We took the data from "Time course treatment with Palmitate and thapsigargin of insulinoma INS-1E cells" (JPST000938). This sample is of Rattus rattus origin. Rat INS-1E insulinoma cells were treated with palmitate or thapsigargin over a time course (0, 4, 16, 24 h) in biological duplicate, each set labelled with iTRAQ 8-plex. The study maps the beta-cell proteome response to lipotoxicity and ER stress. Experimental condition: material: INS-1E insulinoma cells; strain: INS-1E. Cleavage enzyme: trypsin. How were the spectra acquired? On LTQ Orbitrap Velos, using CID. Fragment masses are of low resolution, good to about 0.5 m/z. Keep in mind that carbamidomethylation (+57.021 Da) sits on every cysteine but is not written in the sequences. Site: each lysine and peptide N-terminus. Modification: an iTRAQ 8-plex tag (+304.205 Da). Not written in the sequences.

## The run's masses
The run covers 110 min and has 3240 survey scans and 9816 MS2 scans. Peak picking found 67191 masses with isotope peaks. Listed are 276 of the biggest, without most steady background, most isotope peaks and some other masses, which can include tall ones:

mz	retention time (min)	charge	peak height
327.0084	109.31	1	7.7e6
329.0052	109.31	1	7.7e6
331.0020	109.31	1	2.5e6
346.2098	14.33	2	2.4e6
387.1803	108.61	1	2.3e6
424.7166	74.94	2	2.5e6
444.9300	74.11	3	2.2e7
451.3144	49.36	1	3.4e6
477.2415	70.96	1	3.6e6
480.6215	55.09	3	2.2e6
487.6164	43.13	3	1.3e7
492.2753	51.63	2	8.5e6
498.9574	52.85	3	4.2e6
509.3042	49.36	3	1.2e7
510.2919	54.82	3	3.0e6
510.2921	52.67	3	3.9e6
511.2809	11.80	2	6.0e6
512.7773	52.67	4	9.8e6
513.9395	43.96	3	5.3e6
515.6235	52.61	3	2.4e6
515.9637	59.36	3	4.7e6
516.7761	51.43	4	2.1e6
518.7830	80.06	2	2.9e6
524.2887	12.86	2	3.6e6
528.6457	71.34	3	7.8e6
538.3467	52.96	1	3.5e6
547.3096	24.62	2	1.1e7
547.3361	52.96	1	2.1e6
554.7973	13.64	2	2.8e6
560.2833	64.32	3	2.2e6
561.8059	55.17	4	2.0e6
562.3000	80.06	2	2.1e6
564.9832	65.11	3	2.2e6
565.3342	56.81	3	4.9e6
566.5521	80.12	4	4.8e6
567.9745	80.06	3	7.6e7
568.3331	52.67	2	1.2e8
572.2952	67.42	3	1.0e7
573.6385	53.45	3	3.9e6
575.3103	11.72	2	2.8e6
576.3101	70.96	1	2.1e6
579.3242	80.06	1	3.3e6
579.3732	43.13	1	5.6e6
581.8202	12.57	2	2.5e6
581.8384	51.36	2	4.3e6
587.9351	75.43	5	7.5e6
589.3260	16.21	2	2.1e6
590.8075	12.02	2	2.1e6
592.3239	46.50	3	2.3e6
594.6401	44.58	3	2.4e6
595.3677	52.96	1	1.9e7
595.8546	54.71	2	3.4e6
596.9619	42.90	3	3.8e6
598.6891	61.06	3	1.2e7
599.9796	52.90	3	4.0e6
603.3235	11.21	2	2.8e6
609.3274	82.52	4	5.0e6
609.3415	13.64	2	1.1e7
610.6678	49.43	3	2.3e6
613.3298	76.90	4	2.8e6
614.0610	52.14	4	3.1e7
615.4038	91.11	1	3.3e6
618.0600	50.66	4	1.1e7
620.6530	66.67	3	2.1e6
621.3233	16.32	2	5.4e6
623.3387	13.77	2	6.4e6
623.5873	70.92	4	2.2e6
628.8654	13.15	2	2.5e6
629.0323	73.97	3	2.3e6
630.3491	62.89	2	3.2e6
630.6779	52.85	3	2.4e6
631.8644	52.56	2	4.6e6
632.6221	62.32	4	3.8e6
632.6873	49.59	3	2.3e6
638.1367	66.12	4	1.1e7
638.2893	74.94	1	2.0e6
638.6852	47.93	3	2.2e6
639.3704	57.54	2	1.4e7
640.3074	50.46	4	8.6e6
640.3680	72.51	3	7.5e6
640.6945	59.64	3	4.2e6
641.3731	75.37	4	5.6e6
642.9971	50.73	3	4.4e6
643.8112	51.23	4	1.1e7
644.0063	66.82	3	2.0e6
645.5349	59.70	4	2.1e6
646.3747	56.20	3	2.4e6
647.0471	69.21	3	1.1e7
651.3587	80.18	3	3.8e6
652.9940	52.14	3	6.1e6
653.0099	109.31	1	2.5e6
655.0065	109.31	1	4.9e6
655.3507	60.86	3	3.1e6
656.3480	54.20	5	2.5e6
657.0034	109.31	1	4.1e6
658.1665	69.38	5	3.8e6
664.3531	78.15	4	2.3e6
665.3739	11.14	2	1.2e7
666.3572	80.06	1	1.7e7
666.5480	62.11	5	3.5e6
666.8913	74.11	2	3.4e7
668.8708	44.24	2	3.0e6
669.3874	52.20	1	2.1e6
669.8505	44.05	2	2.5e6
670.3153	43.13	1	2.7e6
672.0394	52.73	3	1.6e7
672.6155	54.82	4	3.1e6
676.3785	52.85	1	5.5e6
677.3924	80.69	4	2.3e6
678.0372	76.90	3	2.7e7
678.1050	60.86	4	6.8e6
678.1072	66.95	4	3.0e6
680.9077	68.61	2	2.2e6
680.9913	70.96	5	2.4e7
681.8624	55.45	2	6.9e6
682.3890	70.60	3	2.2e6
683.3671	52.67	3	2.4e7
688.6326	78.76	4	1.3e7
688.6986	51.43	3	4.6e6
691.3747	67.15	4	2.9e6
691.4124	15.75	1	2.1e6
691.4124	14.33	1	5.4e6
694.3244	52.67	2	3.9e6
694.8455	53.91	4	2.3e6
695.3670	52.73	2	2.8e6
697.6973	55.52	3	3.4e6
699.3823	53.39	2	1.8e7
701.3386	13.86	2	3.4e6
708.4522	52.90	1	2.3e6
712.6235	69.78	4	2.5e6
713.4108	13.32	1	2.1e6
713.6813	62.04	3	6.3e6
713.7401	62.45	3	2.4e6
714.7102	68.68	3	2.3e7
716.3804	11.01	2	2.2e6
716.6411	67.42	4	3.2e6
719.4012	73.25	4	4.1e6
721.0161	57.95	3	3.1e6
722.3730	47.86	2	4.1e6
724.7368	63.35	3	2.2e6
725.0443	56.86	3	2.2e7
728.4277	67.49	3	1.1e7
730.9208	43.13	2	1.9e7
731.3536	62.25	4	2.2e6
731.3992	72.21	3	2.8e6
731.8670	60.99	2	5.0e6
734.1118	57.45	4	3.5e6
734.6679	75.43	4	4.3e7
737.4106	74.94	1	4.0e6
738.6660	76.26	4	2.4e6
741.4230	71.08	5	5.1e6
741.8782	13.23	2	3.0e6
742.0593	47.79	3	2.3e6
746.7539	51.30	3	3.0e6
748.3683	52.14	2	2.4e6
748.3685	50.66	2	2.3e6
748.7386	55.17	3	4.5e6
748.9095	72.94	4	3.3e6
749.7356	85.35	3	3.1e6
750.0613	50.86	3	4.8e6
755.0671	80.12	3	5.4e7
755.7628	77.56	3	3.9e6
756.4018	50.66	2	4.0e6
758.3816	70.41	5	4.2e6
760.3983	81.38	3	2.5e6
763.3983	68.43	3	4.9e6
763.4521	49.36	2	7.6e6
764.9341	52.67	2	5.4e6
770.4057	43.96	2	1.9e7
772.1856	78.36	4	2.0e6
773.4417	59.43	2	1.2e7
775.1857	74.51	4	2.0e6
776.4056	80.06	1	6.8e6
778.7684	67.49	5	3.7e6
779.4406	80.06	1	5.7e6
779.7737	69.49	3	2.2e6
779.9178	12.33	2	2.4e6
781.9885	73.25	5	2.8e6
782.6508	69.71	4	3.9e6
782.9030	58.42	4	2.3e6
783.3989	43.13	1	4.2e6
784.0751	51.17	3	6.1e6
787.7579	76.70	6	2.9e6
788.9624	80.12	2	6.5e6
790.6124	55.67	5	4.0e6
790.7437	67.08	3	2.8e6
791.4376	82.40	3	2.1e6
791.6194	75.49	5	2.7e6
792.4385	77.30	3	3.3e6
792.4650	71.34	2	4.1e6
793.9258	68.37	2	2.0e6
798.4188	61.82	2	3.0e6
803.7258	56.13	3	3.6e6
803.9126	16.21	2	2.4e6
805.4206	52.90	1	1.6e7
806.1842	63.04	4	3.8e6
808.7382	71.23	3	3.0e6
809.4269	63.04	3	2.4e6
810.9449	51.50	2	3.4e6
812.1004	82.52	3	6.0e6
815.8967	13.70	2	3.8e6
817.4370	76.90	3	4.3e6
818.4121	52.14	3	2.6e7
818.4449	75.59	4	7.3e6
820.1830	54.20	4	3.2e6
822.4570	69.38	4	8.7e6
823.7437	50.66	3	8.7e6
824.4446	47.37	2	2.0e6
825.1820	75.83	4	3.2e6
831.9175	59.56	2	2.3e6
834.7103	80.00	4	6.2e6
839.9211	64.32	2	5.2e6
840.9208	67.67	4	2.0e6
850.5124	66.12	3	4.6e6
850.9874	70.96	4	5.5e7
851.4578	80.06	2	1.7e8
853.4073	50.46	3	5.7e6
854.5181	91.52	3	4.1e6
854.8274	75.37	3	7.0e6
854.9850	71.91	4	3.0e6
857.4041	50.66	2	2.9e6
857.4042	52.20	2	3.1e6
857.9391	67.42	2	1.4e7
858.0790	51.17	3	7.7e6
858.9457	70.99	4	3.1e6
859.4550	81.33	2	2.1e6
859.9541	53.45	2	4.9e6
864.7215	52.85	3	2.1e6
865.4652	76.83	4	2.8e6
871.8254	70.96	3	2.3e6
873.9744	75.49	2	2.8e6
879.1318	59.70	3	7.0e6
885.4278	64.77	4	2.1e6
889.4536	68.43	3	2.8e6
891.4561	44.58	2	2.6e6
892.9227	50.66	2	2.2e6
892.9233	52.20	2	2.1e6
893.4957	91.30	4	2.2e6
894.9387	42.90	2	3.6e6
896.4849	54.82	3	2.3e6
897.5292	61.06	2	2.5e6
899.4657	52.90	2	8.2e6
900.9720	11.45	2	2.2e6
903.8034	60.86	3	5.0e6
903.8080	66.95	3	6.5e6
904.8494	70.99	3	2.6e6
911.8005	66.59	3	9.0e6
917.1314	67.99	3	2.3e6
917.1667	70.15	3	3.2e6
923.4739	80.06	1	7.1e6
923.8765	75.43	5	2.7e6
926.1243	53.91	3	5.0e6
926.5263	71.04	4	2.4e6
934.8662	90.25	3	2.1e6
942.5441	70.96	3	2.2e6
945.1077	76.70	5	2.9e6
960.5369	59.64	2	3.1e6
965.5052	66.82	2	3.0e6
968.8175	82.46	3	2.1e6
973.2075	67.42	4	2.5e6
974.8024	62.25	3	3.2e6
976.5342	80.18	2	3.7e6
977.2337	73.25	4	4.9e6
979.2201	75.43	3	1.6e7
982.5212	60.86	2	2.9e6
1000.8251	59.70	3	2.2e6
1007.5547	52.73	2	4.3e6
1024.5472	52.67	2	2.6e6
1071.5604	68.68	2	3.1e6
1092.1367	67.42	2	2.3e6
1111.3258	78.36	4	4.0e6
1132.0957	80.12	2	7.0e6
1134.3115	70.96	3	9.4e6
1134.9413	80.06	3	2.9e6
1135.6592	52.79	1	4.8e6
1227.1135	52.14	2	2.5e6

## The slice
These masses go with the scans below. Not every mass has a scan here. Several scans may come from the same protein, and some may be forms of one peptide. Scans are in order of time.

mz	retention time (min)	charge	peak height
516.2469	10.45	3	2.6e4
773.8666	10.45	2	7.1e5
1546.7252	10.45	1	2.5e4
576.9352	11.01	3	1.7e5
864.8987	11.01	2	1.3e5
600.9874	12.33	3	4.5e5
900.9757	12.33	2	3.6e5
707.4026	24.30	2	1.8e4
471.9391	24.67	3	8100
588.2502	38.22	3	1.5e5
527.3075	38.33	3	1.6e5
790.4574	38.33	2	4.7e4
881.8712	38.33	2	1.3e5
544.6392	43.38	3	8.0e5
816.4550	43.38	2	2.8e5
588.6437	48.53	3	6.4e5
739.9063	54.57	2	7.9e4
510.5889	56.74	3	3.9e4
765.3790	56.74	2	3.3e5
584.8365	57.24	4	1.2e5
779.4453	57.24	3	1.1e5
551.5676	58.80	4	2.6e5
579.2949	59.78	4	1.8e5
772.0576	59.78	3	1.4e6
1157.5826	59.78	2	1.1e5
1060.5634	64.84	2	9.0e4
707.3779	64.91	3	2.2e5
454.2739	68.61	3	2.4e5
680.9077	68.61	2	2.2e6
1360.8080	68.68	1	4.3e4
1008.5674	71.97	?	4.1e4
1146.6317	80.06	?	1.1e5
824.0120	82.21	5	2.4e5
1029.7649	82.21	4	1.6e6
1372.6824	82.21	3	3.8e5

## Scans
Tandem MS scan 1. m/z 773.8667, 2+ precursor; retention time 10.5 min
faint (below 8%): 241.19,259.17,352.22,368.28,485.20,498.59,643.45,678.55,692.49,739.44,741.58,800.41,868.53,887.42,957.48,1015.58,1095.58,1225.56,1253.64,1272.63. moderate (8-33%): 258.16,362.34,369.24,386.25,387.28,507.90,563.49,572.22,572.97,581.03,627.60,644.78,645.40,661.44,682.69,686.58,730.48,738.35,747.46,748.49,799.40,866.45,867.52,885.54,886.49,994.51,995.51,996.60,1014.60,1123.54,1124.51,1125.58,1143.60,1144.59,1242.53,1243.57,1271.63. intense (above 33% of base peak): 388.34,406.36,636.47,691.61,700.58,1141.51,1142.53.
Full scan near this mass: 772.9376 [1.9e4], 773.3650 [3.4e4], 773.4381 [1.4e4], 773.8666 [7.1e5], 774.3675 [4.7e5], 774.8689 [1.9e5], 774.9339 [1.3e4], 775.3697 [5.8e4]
Peptide matches:
- TPSASHEEQQE (confidence 99%)
Protein: Small glutamine-rich tetratricopeptide repeat-containing protein alpha (Sgta, O70593, Rattus norvegicus)
Ion assignments: 258.16 (y2-H2O), 386.25 (y3-H2O), 387.28 (y3-NH3), 406.36 (b1), 507.90 (b7²⁺), 636.47 (b9²⁺), 643.45 (b4-H2O), 645.40 (y5-NH3), 661.44 (b4), 700.58 (b10²⁺), 730.48 (b5-H2O), 748.49 (b5), 799.40 (y6), 800.41 (y6 13C), 867.52 (b6-H2O), 868.53 (b6-H2O 13C), 885.54 (b6), 957.48 (y8), 996.60 (b7-H2O), 1014.60 (b7), 1015.58 (b7 13C), 1123.54 (y10-H2O), 1124.51 (y10-NH3), 1141.51 (y10), 1142.53 (y10 13C), 1253.64 (b9-H2O), 1271.63 (b9), 1272.63 (b9 13C)

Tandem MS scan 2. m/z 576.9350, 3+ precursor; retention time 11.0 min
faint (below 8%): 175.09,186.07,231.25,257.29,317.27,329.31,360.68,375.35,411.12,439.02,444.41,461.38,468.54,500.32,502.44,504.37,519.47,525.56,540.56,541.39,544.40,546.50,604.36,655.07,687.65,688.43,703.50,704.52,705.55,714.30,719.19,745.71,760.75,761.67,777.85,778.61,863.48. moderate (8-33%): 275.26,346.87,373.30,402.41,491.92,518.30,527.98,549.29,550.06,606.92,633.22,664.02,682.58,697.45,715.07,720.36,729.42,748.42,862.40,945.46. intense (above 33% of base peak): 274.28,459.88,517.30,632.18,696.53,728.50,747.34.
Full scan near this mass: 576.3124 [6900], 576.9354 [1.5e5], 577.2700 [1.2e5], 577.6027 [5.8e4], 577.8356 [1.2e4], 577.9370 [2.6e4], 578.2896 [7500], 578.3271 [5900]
Peptide matches:
- RCVM[Oxidation]DDDNEVR (confidence 99%)
Protein: Coatomer subunit gamma-1 (Copg1, Q4AEF8, Rattus norvegicus)
Ion assignments: 175.09 (y1), 231.25 (b1²⁺), 274.28 (y2), 461.38 (b1), 491.92 (b5²⁺), 517.30 (y4), 518.30 (y4 13C), 549.29 (b6²⁺), 604.36 (b2-NH3), 606.92 (b7²⁺), 632.18 (y5), 633.22 (y5 13C), 664.02 (b8²⁺), 703.50 (b3-NH3), 720.36 (b3), 728.50 (b9²⁺), 747.34 (y6), 748.42 (y6 13C), 777.85 (b10²⁺), 862.40 (y7), 863.48 (y7 13C)

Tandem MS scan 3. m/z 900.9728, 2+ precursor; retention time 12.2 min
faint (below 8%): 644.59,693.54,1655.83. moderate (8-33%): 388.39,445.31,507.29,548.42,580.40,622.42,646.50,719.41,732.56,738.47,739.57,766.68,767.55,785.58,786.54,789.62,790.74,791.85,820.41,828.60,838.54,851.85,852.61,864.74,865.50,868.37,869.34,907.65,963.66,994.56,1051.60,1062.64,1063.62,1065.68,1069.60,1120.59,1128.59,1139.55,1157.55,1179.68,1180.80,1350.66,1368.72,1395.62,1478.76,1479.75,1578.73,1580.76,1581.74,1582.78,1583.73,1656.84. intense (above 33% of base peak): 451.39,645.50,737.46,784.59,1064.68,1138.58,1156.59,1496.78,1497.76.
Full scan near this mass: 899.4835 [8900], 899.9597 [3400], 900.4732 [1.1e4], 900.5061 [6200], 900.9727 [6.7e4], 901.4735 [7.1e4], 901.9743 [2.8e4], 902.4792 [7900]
Peptide matches:
- TSEDTSSGSPPK (confidence 99%)
Protein: Apoptosis inhibitor 5 (Api5, B1WC49, Rattus norvegicus)
Ion assignments: 451.39 (y1), 548.42 (y2), 622.42 (b3), 645.50 (y3), 646.50 (y3 13C), 719.41 (b4-H2O), 732.56 (y4), 737.46 (b4), 738.47 (b4 13C), 789.62 (y5), 820.41 (b5-H2O), 838.54 (b5), 963.66 (y7), 994.56 (b7-H2O), 1051.60 (b8-H2O), 1064.68 (y8), 1065.68 (y8 13C), 1069.60 (b8), 1128.59 (a9), 1138.58 (b9-H2O), 1139.55 (b9-H2O 13C), 1156.59 (b9), 1157.55 (b9 13C), 1179.68 (y9), 1180.80 (y9 13C), 1350.66 (b11), 1395.62 (y11)

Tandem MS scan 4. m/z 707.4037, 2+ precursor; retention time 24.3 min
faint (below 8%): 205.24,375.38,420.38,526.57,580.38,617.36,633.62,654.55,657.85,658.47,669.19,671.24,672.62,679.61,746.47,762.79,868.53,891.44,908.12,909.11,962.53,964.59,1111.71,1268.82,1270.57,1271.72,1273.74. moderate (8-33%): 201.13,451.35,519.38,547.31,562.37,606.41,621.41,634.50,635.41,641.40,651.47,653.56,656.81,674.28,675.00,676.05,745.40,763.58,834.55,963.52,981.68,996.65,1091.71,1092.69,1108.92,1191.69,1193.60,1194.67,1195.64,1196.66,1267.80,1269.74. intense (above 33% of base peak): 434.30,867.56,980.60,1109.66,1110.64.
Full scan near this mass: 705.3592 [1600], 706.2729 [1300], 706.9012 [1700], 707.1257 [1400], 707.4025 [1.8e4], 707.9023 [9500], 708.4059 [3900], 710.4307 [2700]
Peptide matches:
- ELSEAEK (confidence 98%)
Protein: Protein O-GlcNAcase (Oga, Q8VIJ5, Rattus norvegicus)
Ion assignments: 434.30 (b1), 451.35 (y1), 519.38 (a2), 547.31 (b2), 562.37 (y2-H2O), 580.38 (y2), 606.41 (a3), 617.36 (b3-NH3), 634.50 (b3), 651.47 (y3), 745.40 (b4-H2O), 834.55 (b5), 867.56 (y5), 868.53 (y5 13C), 962.53 (y6-H2O), 963.52 (b6), 964.59 (b6 13C), 980.60 (y6), 981.68 (y6 13C)

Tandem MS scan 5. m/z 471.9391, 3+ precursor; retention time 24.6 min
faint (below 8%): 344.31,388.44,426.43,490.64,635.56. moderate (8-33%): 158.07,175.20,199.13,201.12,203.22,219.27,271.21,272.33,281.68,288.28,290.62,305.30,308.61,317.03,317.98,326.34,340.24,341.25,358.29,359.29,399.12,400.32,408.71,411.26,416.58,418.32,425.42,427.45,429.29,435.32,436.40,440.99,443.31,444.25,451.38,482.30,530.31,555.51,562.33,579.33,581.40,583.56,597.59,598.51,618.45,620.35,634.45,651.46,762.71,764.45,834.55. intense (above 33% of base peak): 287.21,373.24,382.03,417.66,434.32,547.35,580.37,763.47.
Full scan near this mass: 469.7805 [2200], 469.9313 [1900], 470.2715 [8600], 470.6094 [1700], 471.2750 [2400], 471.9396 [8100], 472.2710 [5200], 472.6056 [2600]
Same neutral mass as scan 4, at another charge and at about the same time. Shared peaks include scan 4's b2, b3, b5, y1, y2 and y3.
Peptide matches:
- ELSEAEK (confidence 98%)
Protein: Protein O-GlcNAcase (Oga, Q8VIJ5, Rattus norvegicus)
Ion assignments: 373.24 (b4-H2O²⁺), 382.03 (b4²⁺ or y4-H2O²⁺), 417.66 (b5²⁺), 434.32 (b1 or y5²⁺), 451.38 (y1), 490.64 (y6²⁺), 547.35 (b2), 580.37 (y2), 581.40 (y2 13C), 634.45 (b3), 635.56 (b3 13C), 651.46 (y3), 763.47 (b4), 764.45 (b4 13C), 834.55 (b5)

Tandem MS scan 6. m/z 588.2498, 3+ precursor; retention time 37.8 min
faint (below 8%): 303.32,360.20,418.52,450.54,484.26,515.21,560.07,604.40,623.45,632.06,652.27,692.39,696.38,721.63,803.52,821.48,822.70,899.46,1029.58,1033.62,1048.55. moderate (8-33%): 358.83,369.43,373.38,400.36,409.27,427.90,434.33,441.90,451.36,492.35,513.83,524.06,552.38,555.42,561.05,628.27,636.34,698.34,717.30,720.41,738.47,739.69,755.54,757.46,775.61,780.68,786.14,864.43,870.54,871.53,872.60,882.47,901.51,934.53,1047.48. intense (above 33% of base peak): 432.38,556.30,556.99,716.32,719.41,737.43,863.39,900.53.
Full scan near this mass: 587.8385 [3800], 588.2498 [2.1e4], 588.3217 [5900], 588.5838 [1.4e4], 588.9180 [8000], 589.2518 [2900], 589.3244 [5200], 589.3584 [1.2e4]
Peptide matches:
- ESDTYFCM[Oxidation]SM[Oxidation]R (confidence 99%)
Protein: Peptidylglycine alpha-amidating monooxygenase (Pam, P14925, Rattus norvegicus)
Ion assignments: 358.83 (y5²⁺), 409.27 (y3), 432.38 (y6²⁺), 434.33 (b1), 441.90 (b5-H2O²⁺), 513.83 (y7²⁺), 555.42 (y8-H2O²⁺), 556.30 (y4), 604.40 (b7²⁺), 636.34 (b3), 698.34 (y5-H2O), 716.32 (y5), 717.30 (y5 13C), 719.41 (b4-H2O), 720.41 (b4-H2O 13C), 737.43 (b4), 738.47 (b4 13C), 863.39 (y6), 864.43 (y6 13C), 882.47 (b5-H2O), 900.53 (b5), 901.51 (b5 13C), 1029.58 (b6-H2O), 1047.48 (b6), 1048.55 (b6 13C)

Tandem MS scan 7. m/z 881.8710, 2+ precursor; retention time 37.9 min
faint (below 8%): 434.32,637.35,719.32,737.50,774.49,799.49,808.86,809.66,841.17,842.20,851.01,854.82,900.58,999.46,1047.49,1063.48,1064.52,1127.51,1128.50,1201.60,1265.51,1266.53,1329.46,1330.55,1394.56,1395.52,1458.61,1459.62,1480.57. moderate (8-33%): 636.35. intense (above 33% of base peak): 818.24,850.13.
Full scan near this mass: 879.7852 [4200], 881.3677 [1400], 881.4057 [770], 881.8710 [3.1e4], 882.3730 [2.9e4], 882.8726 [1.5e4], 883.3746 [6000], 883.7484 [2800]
The same neutral mass as scan 6, in a different charge state and at about the same time. Recurring here: that scan's b1, b3 and b5.
Peptide matches:
- ESDTYFCM[Oxidation]SM[Oxidation]R (confidence 90%)
Protein: Peptidylglycine alpha-amidating monooxygenase (Pam, P14925, Rattus norvegicus)
Ion assignments: 434.32 (b1), 636.35 (b3), 637.35 (b3 13C), 900.58 (b5), 1127.51 (y8), 1128.50 (y8 13C), 1329.46 (y10)

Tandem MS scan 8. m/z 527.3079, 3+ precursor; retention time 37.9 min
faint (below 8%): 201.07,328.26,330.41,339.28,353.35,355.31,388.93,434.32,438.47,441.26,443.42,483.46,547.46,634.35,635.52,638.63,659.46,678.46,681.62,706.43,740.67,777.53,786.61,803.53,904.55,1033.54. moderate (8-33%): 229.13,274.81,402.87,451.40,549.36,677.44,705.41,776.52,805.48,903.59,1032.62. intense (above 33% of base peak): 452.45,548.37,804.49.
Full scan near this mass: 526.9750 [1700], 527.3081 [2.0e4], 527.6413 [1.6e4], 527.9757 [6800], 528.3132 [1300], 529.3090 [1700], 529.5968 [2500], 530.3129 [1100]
Peptide matches:
- EAEAVVEPK (confidence 99%)
Protein: Peptidylglycine alpha-amidating monooxygenase (Pam, P14925, Rattus norvegicus)
Ion assignments: 274.81 (y2²⁺), 339.28 (y3²⁺), 353.35 (b4²⁺), 388.93 (y4²⁺), 402.87 (b5²⁺), 434.32 (b1), 451.40 (y1), 452.45 (b6²⁺), 548.37 (y2), 549.36 (y2 13C), 634.35 (b3), 635.52 (b3 13C), 659.46 (y3-H2O), 677.44 (y3), 678.46 (y3 13C), 705.41 (b4), 706.43 (b4 13C), 776.52 (y4), 777.53 (y4 13C), 804.49 (b5), 805.48 (b5 13C), 903.59 (b6), 904.55 (b6 13C), 1032.62 (b7), 1033.54 (b7 13C)

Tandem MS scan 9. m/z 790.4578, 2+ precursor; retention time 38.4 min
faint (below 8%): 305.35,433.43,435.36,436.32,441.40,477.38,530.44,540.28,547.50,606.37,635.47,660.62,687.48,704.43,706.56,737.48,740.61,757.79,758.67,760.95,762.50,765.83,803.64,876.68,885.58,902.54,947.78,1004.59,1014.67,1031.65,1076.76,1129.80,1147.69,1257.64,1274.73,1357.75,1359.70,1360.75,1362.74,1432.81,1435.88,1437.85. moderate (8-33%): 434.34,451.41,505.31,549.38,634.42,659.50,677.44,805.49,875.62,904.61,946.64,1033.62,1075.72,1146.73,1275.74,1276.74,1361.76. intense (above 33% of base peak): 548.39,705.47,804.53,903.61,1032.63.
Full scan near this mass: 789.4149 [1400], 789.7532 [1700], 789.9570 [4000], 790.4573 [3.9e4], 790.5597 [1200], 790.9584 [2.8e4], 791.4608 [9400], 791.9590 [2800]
The same neutral mass as scan 8, at another charge and at about the same time. Recurring here: scan 8's b3, b4, b5, b6, b7, y1, y2 and y3.
Peptide matches:
- EAEAVVEPK (confidence 99%)
Protein: Peptidylglycine alpha-amidating monooxygenase (Pam, P14925, Rattus norvegicus)
Ion assignments: 433.43 (y1-H2O), 434.34 (b1), 435.36 (b1 13C), 451.41 (y1), 477.38 (a2), 505.31 (b2), 530.44 (y2-H2O), 548.39 (y2), 549.38 (y2 13C), 606.37 (a3), 634.42 (b3), 635.47 (b3 13C), 659.50 (y3-H2O), 660.62 (y3-H2O 13C), 677.44 (y3), 687.48 (b4-H2O), 705.47 (b4), 706.56 (b4 13C), 758.67 (y4-H2O), 804.53 (b5), 805.49 (b5 13C), 875.62 (y5), 876.68 (y5 13C), 885.58 (b6-H2O), 903.61 (b6), 904.61 (b6 13C), 946.64 (y6), 947.78 (y6 13C), 1004.59 (a7), 1014.67 (b7-H2O), 1032.63 (b7), 1033.62 (b7 13C), 1075.72 (y7), 1076.76 (y7 13C), 1146.73 (y8), 1147.69 (y8 13C)

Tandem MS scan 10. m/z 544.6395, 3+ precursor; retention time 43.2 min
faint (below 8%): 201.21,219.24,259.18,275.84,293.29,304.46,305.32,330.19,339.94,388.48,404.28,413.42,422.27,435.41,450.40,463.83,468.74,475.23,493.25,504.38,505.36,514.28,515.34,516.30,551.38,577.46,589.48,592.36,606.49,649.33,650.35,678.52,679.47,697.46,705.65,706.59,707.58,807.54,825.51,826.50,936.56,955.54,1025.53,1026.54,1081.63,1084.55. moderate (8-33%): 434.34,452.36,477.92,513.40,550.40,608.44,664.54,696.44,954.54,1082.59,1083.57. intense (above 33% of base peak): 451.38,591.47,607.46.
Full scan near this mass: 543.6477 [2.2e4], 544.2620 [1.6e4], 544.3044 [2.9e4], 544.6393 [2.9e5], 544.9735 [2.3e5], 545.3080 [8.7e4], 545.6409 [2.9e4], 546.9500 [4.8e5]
Peptide matches:
- EVYEEAGVK (confidence 99%)
Protein: Diphosphoinositol polyphosphate phosphohydrolase 2 (Nudt4, Q99MY2, Rattus norvegicus)
Ion assignments: 275.84 (y2²⁺), 339.94 (y4²⁺), 413.42 (b4²⁺), 434.34 (b1), 435.41 (b1 13C), 451.38 (y1), 452.36 (y1 13C), 477.92 (b5²⁺), 504.38 (b6-H2O²⁺), 513.40 (b6²⁺), 550.40 (y2), 551.38 (y2 13C), 589.48 (y3-H2O), 591.47 (b8²⁺), 607.46 (y3), 608.44 (y3 13C), 678.52 (y4), 679.47 (y4 13C), 696.44 (b3), 697.46 (b3 13C), 825.51 (b4), 826.50 (b4 13C), 954.54 (b5), 955.54 (b5 13C), 1025.53 (b6), 1026.54 (b6 13C), 1082.59 (b7), 1083.57 (b7 13C)

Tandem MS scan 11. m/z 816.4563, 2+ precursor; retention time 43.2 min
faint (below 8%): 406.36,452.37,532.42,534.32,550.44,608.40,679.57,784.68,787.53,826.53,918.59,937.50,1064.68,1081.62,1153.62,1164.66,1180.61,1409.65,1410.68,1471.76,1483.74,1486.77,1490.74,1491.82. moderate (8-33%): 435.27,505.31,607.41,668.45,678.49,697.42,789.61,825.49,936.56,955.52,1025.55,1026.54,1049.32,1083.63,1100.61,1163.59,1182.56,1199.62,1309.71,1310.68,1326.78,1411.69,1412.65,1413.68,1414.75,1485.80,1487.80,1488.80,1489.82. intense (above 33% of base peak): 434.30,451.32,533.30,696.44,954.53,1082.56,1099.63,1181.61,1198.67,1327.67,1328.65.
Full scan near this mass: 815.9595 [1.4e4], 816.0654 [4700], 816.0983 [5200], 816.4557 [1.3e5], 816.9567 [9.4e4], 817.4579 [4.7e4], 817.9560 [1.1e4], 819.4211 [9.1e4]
Same neutral mass as scan 10, in a different charge state and at about the same time. Recurring here: scan 10's b4, b5, b6, b7, y1, y2, y3 and y4.
Peptide matches:
- EVYEEAGVK (confidence 99%)
Protein: Diphosphoinositol polyphosphate phosphohydrolase 2 (Nudt4, Q99MY2, Rattus norvegicus)
Ion assignments: 406.36 (a1), 434.30 (b1), 435.27 (b1 13C), 451.32 (y1), 452.37 (y1 13C), 505.31 (a2), 532.42 (y2-H2O), 533.30 (b2), 534.32 (b2 13C), 550.44 (y2), 607.41 (y3), 608.40 (y3 13C), 668.45 (a3), 678.49 (y4), 679.57 (y4 13C), 696.44 (b3), 697.42 (b3 13C), 825.49 (b4), 826.53 (b4 13C), 918.59 (y6-H2O), 936.56 (y6), 954.53 (b5), 955.52 (b5 13C), 1025.55 (b6), 1026.54 (b6 13C), 1064.68 (b7-H2O), 1081.62 (y7-H2O), 1082.56 (b7), 1083.63 (b7 13C), 1099.63 (y7), 1100.61 (y7 13C), 1153.62 (a8), 1163.59 (b8-H2O), 1164.66 (b8-H2O 13C), 1180.61 (y8-H2O), 1181.61 (b8), 1182.56 (b8 13C), 1198.67 (y8), 1199.62 (y8 13C)

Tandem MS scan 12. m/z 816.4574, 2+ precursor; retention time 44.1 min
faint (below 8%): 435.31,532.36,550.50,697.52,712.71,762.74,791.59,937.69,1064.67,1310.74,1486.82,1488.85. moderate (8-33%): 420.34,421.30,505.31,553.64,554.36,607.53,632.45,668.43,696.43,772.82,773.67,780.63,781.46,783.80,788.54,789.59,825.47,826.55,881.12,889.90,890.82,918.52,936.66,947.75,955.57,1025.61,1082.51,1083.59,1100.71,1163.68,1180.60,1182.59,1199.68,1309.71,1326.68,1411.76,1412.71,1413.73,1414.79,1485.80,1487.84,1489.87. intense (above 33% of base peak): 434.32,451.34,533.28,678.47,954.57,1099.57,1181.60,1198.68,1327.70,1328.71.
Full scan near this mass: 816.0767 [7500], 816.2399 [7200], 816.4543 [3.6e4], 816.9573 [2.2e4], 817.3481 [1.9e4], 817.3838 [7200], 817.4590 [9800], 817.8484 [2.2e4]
Same precursor as scan 11. The peaks in common include scan 11's b8, y1, y2, y3, y4, y6, y7 and y8.
Peptide matches:
- EVYEEAGVK (confidence 99%)
Protein: Diphosphoinositol polyphosphate phosphohydrolase 2 (Nudt4, Q99MY2, Rattus norvegicus)
Ion assignments: 434.32 (b1), 435.31 (b1 13C), 451.34 (y1), 505.31 (a2), 532.36 (y2-H2O), 533.28 (b2), 550.50 (y2), 607.53 (y3), 668.43 (a3), 678.47 (y4), 696.43 (b3), 697.52 (b3 13C), 825.47 (b4), 826.55 (b4 13C), 918.52 (y6-H2O), 936.66 (y6), 937.69 (y6 13C), 954.57 (b5), 955.57 (b5 13C), 1025.61 (b6), 1064.67 (b7-H2O), 1082.51 (b7), 1083.59 (b7 13C), 1099.57 (y7), 1100.71 (y7 13C), 1163.68 (b8-H2O), 1181.60 (b8), 1182.59 (b8 13C), 1198.68 (y8), 1199.68 (y8 13C)

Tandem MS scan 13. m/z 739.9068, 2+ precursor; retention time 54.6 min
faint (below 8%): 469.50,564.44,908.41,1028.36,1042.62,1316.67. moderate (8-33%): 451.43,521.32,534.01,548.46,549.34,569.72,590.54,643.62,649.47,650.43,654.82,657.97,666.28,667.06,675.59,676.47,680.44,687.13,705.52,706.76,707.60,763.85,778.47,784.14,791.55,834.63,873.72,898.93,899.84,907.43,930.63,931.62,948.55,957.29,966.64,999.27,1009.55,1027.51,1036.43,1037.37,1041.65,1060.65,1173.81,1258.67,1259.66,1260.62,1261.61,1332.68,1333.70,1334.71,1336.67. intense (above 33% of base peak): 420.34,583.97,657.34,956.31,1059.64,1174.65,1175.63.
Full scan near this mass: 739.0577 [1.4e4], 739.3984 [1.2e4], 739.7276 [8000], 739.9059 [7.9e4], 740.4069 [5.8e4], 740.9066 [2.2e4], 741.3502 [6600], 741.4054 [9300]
Peptide matches:
- DEGGHVEK (confidence 55%)
Protein: RNA-binding protein 43 (Rbm43, Q3B7D9, Rattus norvegicus), if the peptide is right
Ion assignments: 420.34 (b1), 451.43 (y1), 521.32 (a2 or y7-H2O²⁺), 549.34 (b2), 873.72 (y5), 930.63 (y6), 931.62 (y6 13C), 1041.65 (y7-H2O), 1059.64 (y7), 1060.65 (y7 13C)

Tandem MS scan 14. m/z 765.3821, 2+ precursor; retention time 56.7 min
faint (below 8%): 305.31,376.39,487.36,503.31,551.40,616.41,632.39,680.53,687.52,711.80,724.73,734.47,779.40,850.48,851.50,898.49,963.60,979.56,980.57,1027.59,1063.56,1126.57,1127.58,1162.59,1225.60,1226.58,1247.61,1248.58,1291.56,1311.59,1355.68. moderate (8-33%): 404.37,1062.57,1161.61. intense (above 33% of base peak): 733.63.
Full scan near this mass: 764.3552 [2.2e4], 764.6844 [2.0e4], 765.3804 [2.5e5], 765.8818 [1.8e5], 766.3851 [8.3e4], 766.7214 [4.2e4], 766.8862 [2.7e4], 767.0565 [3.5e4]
Peptide matches:
- VM[Oxidation]EAFEQAER (confidence 99%)
Protein: 2-oxoisovalerate dehydrogenase subunit alpha, mitochondrial (Bckdha, P11960, Rattus norvegicus)
Ion assignments: 376.39 (a1), 404.37 (b1), 503.31 (y4), 551.40 (b2), 733.63 (b4-H2O), 779.40 (y6), 850.48 (y7), 851.50 (y7 13C), 898.49 (b5), 979.56 (y8), 980.57 (y8 13C), 1027.59 (b6), 1126.57 (y9), 1127.58 (y9 13C), 1355.68 (b9)

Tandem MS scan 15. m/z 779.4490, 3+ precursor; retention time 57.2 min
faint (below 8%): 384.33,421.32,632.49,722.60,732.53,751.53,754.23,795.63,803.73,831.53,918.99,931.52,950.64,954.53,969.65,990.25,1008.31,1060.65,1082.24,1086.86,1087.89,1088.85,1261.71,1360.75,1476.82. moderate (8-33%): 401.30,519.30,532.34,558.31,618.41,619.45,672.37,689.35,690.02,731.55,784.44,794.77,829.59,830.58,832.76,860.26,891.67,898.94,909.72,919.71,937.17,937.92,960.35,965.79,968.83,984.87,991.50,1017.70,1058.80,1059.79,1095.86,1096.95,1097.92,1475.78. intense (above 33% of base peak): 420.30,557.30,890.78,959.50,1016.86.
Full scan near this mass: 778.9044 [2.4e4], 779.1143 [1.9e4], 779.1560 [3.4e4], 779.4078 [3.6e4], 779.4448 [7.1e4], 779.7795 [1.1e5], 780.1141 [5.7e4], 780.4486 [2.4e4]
Peptide matches:
- DVVIVESSKVDGVPER (confidence 99%)
Protein: Chromatin assembly factor 1 subunit A (Chaf1a, A0ABK0LHP5, Rattus norvegicus)
Ion assignments: 401.30 (y3), 420.30 (b1), 421.32 (b1 13C), 519.30 (b2), 557.30 (y5), 558.31 (y5 13C), 618.41 (b3), 619.45 (b3 13C), 672.37 (y6), 689.35 (y10²⁺), 731.55 (b4), 732.53 (b4 13C), 754.23 (y11²⁺), 803.73 (y12²⁺), 830.58 (b5), 831.53 (b5 13C), 860.26 (y13²⁺), 890.78 (b11²⁺), 909.72 (y14²⁺), 918.99 (b12²⁺), 959.50 (y15²⁺ or b6), 968.83 (b13²⁺), 1008.31 (b14-H2O²⁺), 1016.86 (b14²⁺), 1360.75 (y10-NH3)

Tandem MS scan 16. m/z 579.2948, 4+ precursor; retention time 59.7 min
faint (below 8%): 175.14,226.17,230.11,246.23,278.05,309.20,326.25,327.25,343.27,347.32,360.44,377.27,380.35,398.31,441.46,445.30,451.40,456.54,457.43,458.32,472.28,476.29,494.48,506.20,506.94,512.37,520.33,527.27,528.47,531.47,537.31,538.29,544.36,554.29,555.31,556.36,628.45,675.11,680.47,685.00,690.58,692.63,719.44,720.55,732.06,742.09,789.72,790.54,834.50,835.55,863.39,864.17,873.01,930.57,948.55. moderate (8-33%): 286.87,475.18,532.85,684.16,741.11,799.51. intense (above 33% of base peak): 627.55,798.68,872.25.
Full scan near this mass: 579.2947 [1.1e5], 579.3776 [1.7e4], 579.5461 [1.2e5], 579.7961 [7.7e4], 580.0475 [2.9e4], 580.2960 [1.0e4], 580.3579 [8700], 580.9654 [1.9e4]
Peptide matches:
- RYEEELEINDFPQTAR (confidence 99%)
Protein: Probable ATP-dependent RNA helicase DDX46 (Ddx46, Q62780, Rattus norvegicus)
Ion assignments: 175.14 (y1), 286.87 (y5²⁺), 347.32 (y3), 360.44 (y6²⁺), 377.27 (b3²⁺), 475.18 (y4 or y8²⁺), 531.47 (y9²⁺), 555.31 (y5-NH3), 556.36 (y5-NH3 13C), 627.55 (b7²⁺), 684.16 (b8²⁺), 719.44 (y6), 720.55 (y6 13C), 741.11 (b9²⁺), 798.68 (b10²⁺), 834.50 (y7), 835.55 (y7 13C), 872.25 (b11²⁺), 948.55 (y8)

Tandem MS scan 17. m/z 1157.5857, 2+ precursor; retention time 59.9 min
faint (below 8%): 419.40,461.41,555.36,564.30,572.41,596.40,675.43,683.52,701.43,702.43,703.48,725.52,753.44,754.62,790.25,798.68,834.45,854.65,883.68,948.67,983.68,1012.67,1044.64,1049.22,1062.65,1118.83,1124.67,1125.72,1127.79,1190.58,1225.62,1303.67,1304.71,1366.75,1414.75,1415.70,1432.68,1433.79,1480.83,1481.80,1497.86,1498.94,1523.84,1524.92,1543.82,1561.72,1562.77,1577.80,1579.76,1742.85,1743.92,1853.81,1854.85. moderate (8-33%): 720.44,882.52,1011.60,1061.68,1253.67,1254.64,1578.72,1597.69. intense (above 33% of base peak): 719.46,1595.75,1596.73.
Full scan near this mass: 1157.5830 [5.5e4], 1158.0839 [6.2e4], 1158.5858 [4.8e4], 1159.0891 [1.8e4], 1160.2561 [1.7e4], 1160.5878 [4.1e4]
Same neutral mass as scan 16, at another charge and at about the same time. Recurring here: that scan's y6, y7 and y8.
Peptide matches:
- RYEEELEINDFPQTAR (confidence 99%)
Protein: Probable ATP-dependent RNA helicase DDX46 (Ddx46, Q62780, Rattus norvegicus)
Ion assignments: 461.41 (b1), 572.41 (y5), 596.40 (a2), 701.43 (y6-H2O), 702.43 (y6-NH3), 703.48 (y6-NH3 13C), 719.46 (y6), 720.44 (y6 13C), 725.52 (a3), 753.44 (b3), 754.62 (b3 13C), 834.45 (y7), 854.65 (a4), 882.52 (b4), 883.68 (b4 13C), 948.67 (y8), 983.68 (a5), 1011.60 (b5), 1012.67 (b5 13C), 1061.68 (y9), 1062.65 (y9 13C), 1124.67 (b6), 1125.72 (b6 13C), 1225.62 (a7), 1253.67 (b7), 1254.64 (b7 13C), 1303.67 (y11), 1304.71 (y11 13C), 1366.75 (b8), 1414.75 (y12-H2O), 1432.68 (y12), 1433.79 (y12 13C), 1480.83 (b9), 1481.80 (b9 13C), 1561.72 (y13), 1562.77 (y13 13C), 1577.80 (b10-H2O), 1578.72 (b10-NH3), 1579.76 (b10-NH3 13C), 1595.75 (b10), 1596.73 (b10 13C), 1742.85 (b11), 1743.92 (b11 13C), 1853.81 (y15), 1854.85 (y15 13C)

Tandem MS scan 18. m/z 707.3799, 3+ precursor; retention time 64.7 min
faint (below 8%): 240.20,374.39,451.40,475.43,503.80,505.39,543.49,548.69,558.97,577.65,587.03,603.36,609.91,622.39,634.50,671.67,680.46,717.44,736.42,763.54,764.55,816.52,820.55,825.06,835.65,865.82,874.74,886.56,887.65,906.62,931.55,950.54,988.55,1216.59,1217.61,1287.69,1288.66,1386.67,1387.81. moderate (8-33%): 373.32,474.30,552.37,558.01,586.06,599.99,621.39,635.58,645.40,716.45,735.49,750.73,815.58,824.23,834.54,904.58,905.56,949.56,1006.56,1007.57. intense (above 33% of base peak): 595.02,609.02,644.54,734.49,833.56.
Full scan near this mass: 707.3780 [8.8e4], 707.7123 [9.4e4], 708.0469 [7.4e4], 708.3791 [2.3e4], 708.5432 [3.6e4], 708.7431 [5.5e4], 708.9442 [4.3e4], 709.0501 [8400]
Peptide matches:
- SLEEGEGPIAVIM[Oxidation]TPTR (confidence 99%)
Protein: Probable ATP-dependent RNA helicase DDX46 (Ddx46, Q62780, Rattus norvegicus)
Ion assignments: 373.32 (y3), 374.39 (y3 13C), 474.30 (y4), 475.43 (y4 13C), 505.39 (b2), 543.49 (b8-H2O²⁺), 552.37 (b8²⁺), 558.01 (y10²⁺), 599.99 (b9-H2O²⁺), 603.36 (y5-H2O), 609.02 (b9²⁺), 621.39 (y5), 622.39 (y5 13C), 634.50 (b3), 635.58 (b10-H2O²⁺), 644.54 (b10²⁺), 716.45 (y6-H2O), 734.49 (y6), 735.49 (y6 13C), 750.73 (b12²⁺), 763.54 (b4), 764.55 (b4 13C), 820.55 (b5), 824.23 (b13²⁺), 833.56 (y7), 834.54 (y7 13C), 874.74 (b14²⁺), 886.56 (y8-H2O), 887.65 (y8-H2O 13C), 904.58 (y8), 905.56 (y8 13C), 931.55 (b6-H2O), 949.56 (b6), 950.54 (b6 13C), 988.55 (b7-H2O), 1006.56 (b7), 1007.57 (b7 13C), 1216.59 (b9), 1217.61 (b9 13C), 1287.69 (b10), 1288.66 (b10 13C), 1386.67 (b11), 1387.81 (b11 13C)

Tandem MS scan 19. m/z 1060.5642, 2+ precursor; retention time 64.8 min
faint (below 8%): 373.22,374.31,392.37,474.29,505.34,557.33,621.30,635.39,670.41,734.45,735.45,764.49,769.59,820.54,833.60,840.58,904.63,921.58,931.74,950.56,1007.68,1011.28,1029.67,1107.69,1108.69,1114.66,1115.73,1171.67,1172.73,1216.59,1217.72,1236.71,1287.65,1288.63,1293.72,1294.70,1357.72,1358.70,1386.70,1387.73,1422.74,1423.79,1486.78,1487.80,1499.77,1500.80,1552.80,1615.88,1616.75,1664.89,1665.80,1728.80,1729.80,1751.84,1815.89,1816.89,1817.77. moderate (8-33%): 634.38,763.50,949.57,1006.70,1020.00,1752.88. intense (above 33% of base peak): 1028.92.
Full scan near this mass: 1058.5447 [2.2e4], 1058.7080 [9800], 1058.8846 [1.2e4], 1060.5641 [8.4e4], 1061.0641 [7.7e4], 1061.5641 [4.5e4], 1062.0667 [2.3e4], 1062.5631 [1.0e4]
The same neutral mass as scan 18, at another charge and at about the same time. Recurring here: that scan's b10, b11, y3, y4, y5, y6, y7 and y8.
Peptide matches:
- SLEEGEGPIAVIM[Oxidation]TPTR (confidence 99%)
Protein: Probable ATP-dependent RNA helicase DDX46 (Ddx46, Q62780, Rattus norvegicus)
Ion assignments: 373.22 (y3), 392.37 (b1), 474.29 (y4), 505.34 (b2), 621.30 (y5), 634.38 (b3), 635.39 (b3 13C), 734.45 (y6), 763.50 (b4), 764.49 (b4 13C), 820.54 (b5), 833.60 (y7), 904.63 (y8), 921.58 (a6), 949.57 (b6), 950.56 (b6 13C), 1006.70 (b7), 1007.68 (b7 13C), 1114.66 (y10), 1115.73 (y10 13C), 1171.67 (y11), 1172.73 (y11 13C), 1216.59 (b9), 1217.72 (b9 13C), 1287.65 (b10), 1288.63 (b10 13C), 1357.72 (y13), 1386.70 (b11), 1387.73 (b11 13C), 1486.78 (y14), 1487.80 (y14 13C), 1499.77 (b12), 1500.80 (b12 13C), 1615.88 (y15), 1616.75 (y15 13C), 1728.80 (y16)

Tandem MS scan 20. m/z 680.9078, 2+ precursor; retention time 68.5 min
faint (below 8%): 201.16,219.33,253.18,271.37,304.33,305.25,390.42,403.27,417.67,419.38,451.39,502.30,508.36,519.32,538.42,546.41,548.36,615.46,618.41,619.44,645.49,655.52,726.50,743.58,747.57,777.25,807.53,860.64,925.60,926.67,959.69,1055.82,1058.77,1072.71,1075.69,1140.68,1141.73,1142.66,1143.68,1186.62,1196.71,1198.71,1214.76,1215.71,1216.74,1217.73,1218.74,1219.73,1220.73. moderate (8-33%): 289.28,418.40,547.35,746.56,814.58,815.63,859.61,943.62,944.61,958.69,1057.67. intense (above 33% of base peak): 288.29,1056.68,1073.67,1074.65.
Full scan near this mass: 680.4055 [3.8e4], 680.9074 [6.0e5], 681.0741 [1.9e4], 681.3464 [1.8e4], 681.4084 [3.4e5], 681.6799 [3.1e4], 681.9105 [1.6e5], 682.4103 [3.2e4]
Peptide matches:
- LEAQLVDLR (confidence 99%)
Protein: Golgi-associated PDZ and coiled-coil motif-containing protein (Gopc, A0A8I5ZTW6, Rattus norvegicus)
Ion assignments: 288.29 (y2), 390.42 (a1), 403.27 (y3), 418.40 (b1), 419.38 (b1 13C), 547.35 (b2), 548.36 (b2 13C), 615.46 (y5), 618.41 (b3), 619.44 (b3 13C), 726.50 (y6-NH3), 743.58 (y6), 746.56 (b4), 747.57 (b4 13C), 814.58 (y7), 815.63 (y7 13C), 859.61 (b5), 860.64 (b5 13C), 925.60 (y8-H2O), 943.62 (y8), 944.61 (y8 13C), 958.69 (b6), 959.69 (b6 13C), 1056.68 (b7-NH3), 1057.67 (b7-NH3 13C), 1073.67 (b7), 1074.65 (b7 13C)

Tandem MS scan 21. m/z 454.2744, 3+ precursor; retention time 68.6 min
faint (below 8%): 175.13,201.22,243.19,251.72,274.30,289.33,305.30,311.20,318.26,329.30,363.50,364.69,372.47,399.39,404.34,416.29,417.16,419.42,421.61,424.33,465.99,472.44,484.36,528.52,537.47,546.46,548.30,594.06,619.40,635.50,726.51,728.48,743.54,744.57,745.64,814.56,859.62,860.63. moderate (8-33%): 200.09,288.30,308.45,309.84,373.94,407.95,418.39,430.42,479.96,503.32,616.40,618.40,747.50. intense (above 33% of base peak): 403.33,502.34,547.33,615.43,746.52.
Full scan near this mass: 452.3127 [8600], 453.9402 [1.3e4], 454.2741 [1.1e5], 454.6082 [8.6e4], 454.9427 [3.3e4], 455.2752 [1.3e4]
Same neutral mass as scan 20, in a different charge state and at about the same time. Shared peaks include that scan's b3, b4, b5, y2, y3, y5, y6 and y7.
Peptide matches:
- LEAQLVDLR (confidence 99%)
Protein: Golgi-associated PDZ and coiled-coil motif-containing protein (Gopc, A0A8I5ZTW6, Rattus norvegicus)
Ion assignments: 288.30 (y2), 308.45 (y5²⁺), 309.84 (b3²⁺), 363.50 (y6-H2O²⁺), 372.47 (y6²⁺), 373.94 (b4²⁺), 403.33 (y3), 404.34 (y3 13C), 407.95 (y7²⁺), 418.39 (b1), 419.42 (b1 13C), 430.42 (b5²⁺), 479.96 (b6²⁺), 502.34 (y4), 503.32 (y4 13C), 537.47 (b7²⁺), 547.33 (b2), 548.30 (b2 13C), 615.43 (y5), 616.40 (y5 13C), 618.40 (b3), 619.40 (b3 13C), 743.54 (y6), 744.57 (y6 13C), 746.52 (b4), 747.50 (b4 13C), 814.56 (y7), 859.62 (b5), 860.63 (b5 13C)

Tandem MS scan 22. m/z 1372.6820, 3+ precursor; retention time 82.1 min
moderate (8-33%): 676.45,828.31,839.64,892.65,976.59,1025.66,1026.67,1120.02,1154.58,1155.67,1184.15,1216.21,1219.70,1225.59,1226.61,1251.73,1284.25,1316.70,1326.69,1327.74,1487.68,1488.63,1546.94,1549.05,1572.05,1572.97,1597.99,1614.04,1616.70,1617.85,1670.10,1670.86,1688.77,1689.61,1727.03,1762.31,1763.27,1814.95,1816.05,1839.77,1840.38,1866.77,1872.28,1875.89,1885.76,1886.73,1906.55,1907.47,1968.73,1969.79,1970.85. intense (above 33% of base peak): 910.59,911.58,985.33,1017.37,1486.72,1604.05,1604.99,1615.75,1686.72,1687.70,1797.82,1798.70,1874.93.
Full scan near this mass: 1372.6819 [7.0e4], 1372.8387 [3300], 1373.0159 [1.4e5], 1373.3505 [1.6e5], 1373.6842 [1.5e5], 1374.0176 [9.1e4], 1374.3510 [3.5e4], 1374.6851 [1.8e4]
Peptide matches:
- AM[Oxidation]AAINERPIIFALSNPTAQAECTAEDAYTLTEGR (confidence 99%)
Protein: Malic enzyme (Me2, A0A0G2K502, Rattus norvegicus)
Ion assignments: 676.45 (y6), 910.59 (y8), 911.58 (y8 13C), 1017.37 (b16²⁺), 1025.66 (y9), 1026.67 (y9 13C), 1154.58 (y10), 1155.67 (y10 13C), 1225.59 (y11), 1226.61 (y11 13C), 1326.69 (y12), 1327.74 (y12 13C), 1486.72 (y13), 1487.68 (y13 13C), 1604.05 (b27²⁺), 1615.75 (y14), 1616.70 (y14 13C), 1670.10 (y30²⁺), 1686.72 (y15), 1687.70 (y15 13C), 1762.31 (y32²⁺ or b30-H2O²⁺), 1797.82 (y33²⁺ or y16-NH3), 1814.95 (y16), 1816.05 (y16 13C), 1885.76 (y17), 1886.73 (y17 13C)

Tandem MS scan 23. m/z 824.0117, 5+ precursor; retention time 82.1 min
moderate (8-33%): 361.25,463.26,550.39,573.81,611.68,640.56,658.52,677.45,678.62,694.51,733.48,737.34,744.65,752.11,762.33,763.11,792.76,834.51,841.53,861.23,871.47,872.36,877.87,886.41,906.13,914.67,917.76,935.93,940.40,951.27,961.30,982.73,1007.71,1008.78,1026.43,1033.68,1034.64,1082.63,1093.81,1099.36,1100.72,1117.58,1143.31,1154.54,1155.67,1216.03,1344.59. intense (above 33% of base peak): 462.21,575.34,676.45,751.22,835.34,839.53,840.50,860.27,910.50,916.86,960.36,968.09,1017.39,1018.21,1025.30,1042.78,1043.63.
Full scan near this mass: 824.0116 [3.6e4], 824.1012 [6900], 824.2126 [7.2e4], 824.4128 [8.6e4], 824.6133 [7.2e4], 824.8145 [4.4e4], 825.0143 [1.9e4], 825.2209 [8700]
The same neutral mass as scan 22, in a different charge state and at about the same time. The peaks in common include that scan's b16²⁺, y6, y8, y9 and y10.
Peptide matches:
- AM[Oxidation]AAINERPIIFALSNPTAQAECTAEDAYTLTEGR (confidence 90%)
Protein: Malic enzyme (Me2, A0A0G2K502, Rattus norvegicus)
Ion assignments: 361.25 (y3), 462.21 (y4), 463.26 (y4 13C), 575.34 (y5), 676.45 (y6), 677.45 (y6 13C), 694.51 (b10²⁺), 751.22 (b11²⁺), 839.53 (y7), 840.50 (y7 13C), 860.27 (b13²⁺), 910.50 (y8), 916.86 (b14²⁺), 960.36 (b15²⁺), 1017.39 (b16²⁺), 1025.30 (y9), 1026.43 (y9 13C), 1033.68 (y19-H2O²⁺), 1042.78 (y19²⁺), 1143.31 (y21²⁺ or b19-NH3²⁺), 1154.54 (y10), 1216.03 (b20²⁺)

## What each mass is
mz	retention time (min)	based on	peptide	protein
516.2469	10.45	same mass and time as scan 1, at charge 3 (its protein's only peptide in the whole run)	TPSASHEEQQE	Sgta (rests on one peptide)
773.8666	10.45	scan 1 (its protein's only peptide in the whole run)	TPSASHEEQQE	Sgta (rests on one peptide)
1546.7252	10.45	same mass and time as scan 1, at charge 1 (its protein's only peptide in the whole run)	TPSASHEEQQE	Sgta (rests on one peptide)
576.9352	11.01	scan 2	RCVM[Oxidation]DDDNEVR	Copg1
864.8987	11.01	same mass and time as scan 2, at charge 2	RCVM[Oxidation]DDDNEVR	Copg1
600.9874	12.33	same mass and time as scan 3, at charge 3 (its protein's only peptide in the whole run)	TSEDTSSGSPPK	Api5 (rests on one peptide)
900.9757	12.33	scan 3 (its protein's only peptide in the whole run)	TSEDTSSGSPPK	Api5 (rests on one peptide)
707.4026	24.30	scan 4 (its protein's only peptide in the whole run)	ELSEAEK	Oga (rests on one peptide)
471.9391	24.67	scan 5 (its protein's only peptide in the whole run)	ELSEAEK	Oga (rests on one peptide)
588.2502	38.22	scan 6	ESDTYFCM[Oxidation]SM[Oxidation]R	Pam
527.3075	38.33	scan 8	EAEAVVEPK	Pam
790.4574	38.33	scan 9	EAEAVVEPK	Pam
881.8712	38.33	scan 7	ESDTYFCM[Oxidation]SM[Oxidation]R	Pam
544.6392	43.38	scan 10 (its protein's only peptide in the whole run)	EVYEEAGVK	Nudt4 (rests on one peptide)
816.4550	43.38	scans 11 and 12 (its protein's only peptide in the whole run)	EVYEEAGVK	Nudt4 (rests on one peptide)
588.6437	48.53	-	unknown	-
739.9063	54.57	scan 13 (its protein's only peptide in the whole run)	DEGGHVEK (uncertain)	Rbm43, if the peptide is right (rests on one peptide)
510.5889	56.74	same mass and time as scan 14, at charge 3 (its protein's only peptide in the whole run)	VM[Oxidation]EAFEQAER	Bckdha (rests on one peptide)
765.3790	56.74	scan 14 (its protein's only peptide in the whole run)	VM[Oxidation]EAFEQAER	Bckdha (rests on one peptide)
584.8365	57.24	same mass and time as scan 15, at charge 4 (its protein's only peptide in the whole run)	DVVIVESSKVDGVPER	Chaf1a (rests on one peptide)
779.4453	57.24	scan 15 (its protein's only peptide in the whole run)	DVVIVESSKVDGVPER	Chaf1a (rests on one peptide)
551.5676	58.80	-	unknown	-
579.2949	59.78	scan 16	RYEEELEINDFPQTAR	Ddx46
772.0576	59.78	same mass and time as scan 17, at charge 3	RYEEELEINDFPQTAR	Ddx46
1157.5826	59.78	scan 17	RYEEELEINDFPQTAR	Ddx46
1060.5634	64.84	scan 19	SLEEGEGPIAVIM[Oxidation]TPTR	Ddx46
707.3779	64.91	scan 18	SLEEGEGPIAVIM[Oxidation]TPTR	Ddx46
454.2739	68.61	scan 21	LEAQLVDLR	Gopc
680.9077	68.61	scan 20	LEAQLVDLR	Gopc
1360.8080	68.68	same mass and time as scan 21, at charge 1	LEAQLVDLR	Gopc
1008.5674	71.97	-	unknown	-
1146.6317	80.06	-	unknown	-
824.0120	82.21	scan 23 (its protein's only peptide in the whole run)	AM[Oxidation]AAINERPIIFALSNPTAQAECTAEDAYTLTEGR	Me2 (rests on one peptide)
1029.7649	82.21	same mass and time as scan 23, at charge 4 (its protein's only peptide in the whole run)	AM[Oxidation]AAINERPIIFALSNPTAQAECTAEDAYTLTEGR	Me2 (rests on one peptide)
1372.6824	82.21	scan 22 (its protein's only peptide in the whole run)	AM[Oxidation]AAINERPIIFALSNPTAQAECTAEDAYTLTEGR	Me2 (rests on one peptide)

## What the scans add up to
- Scans 6, 7, 8 and 9: 2 peptides of Peptidylglycine alpha-amidating monooxygenase (Pam, P14925, Rattus norvegicus). These scans cover residues 75-85 and 832-840 of its 976 residues.
- Scans 16, 17, 18 and 19: 2 peptides of Probable ATP-dependent RNA helicase DDX46 (Ddx46, Q62780, Rattus norvegicus). These scans cover residues 439-455 and 932-947 of its 1032 residues.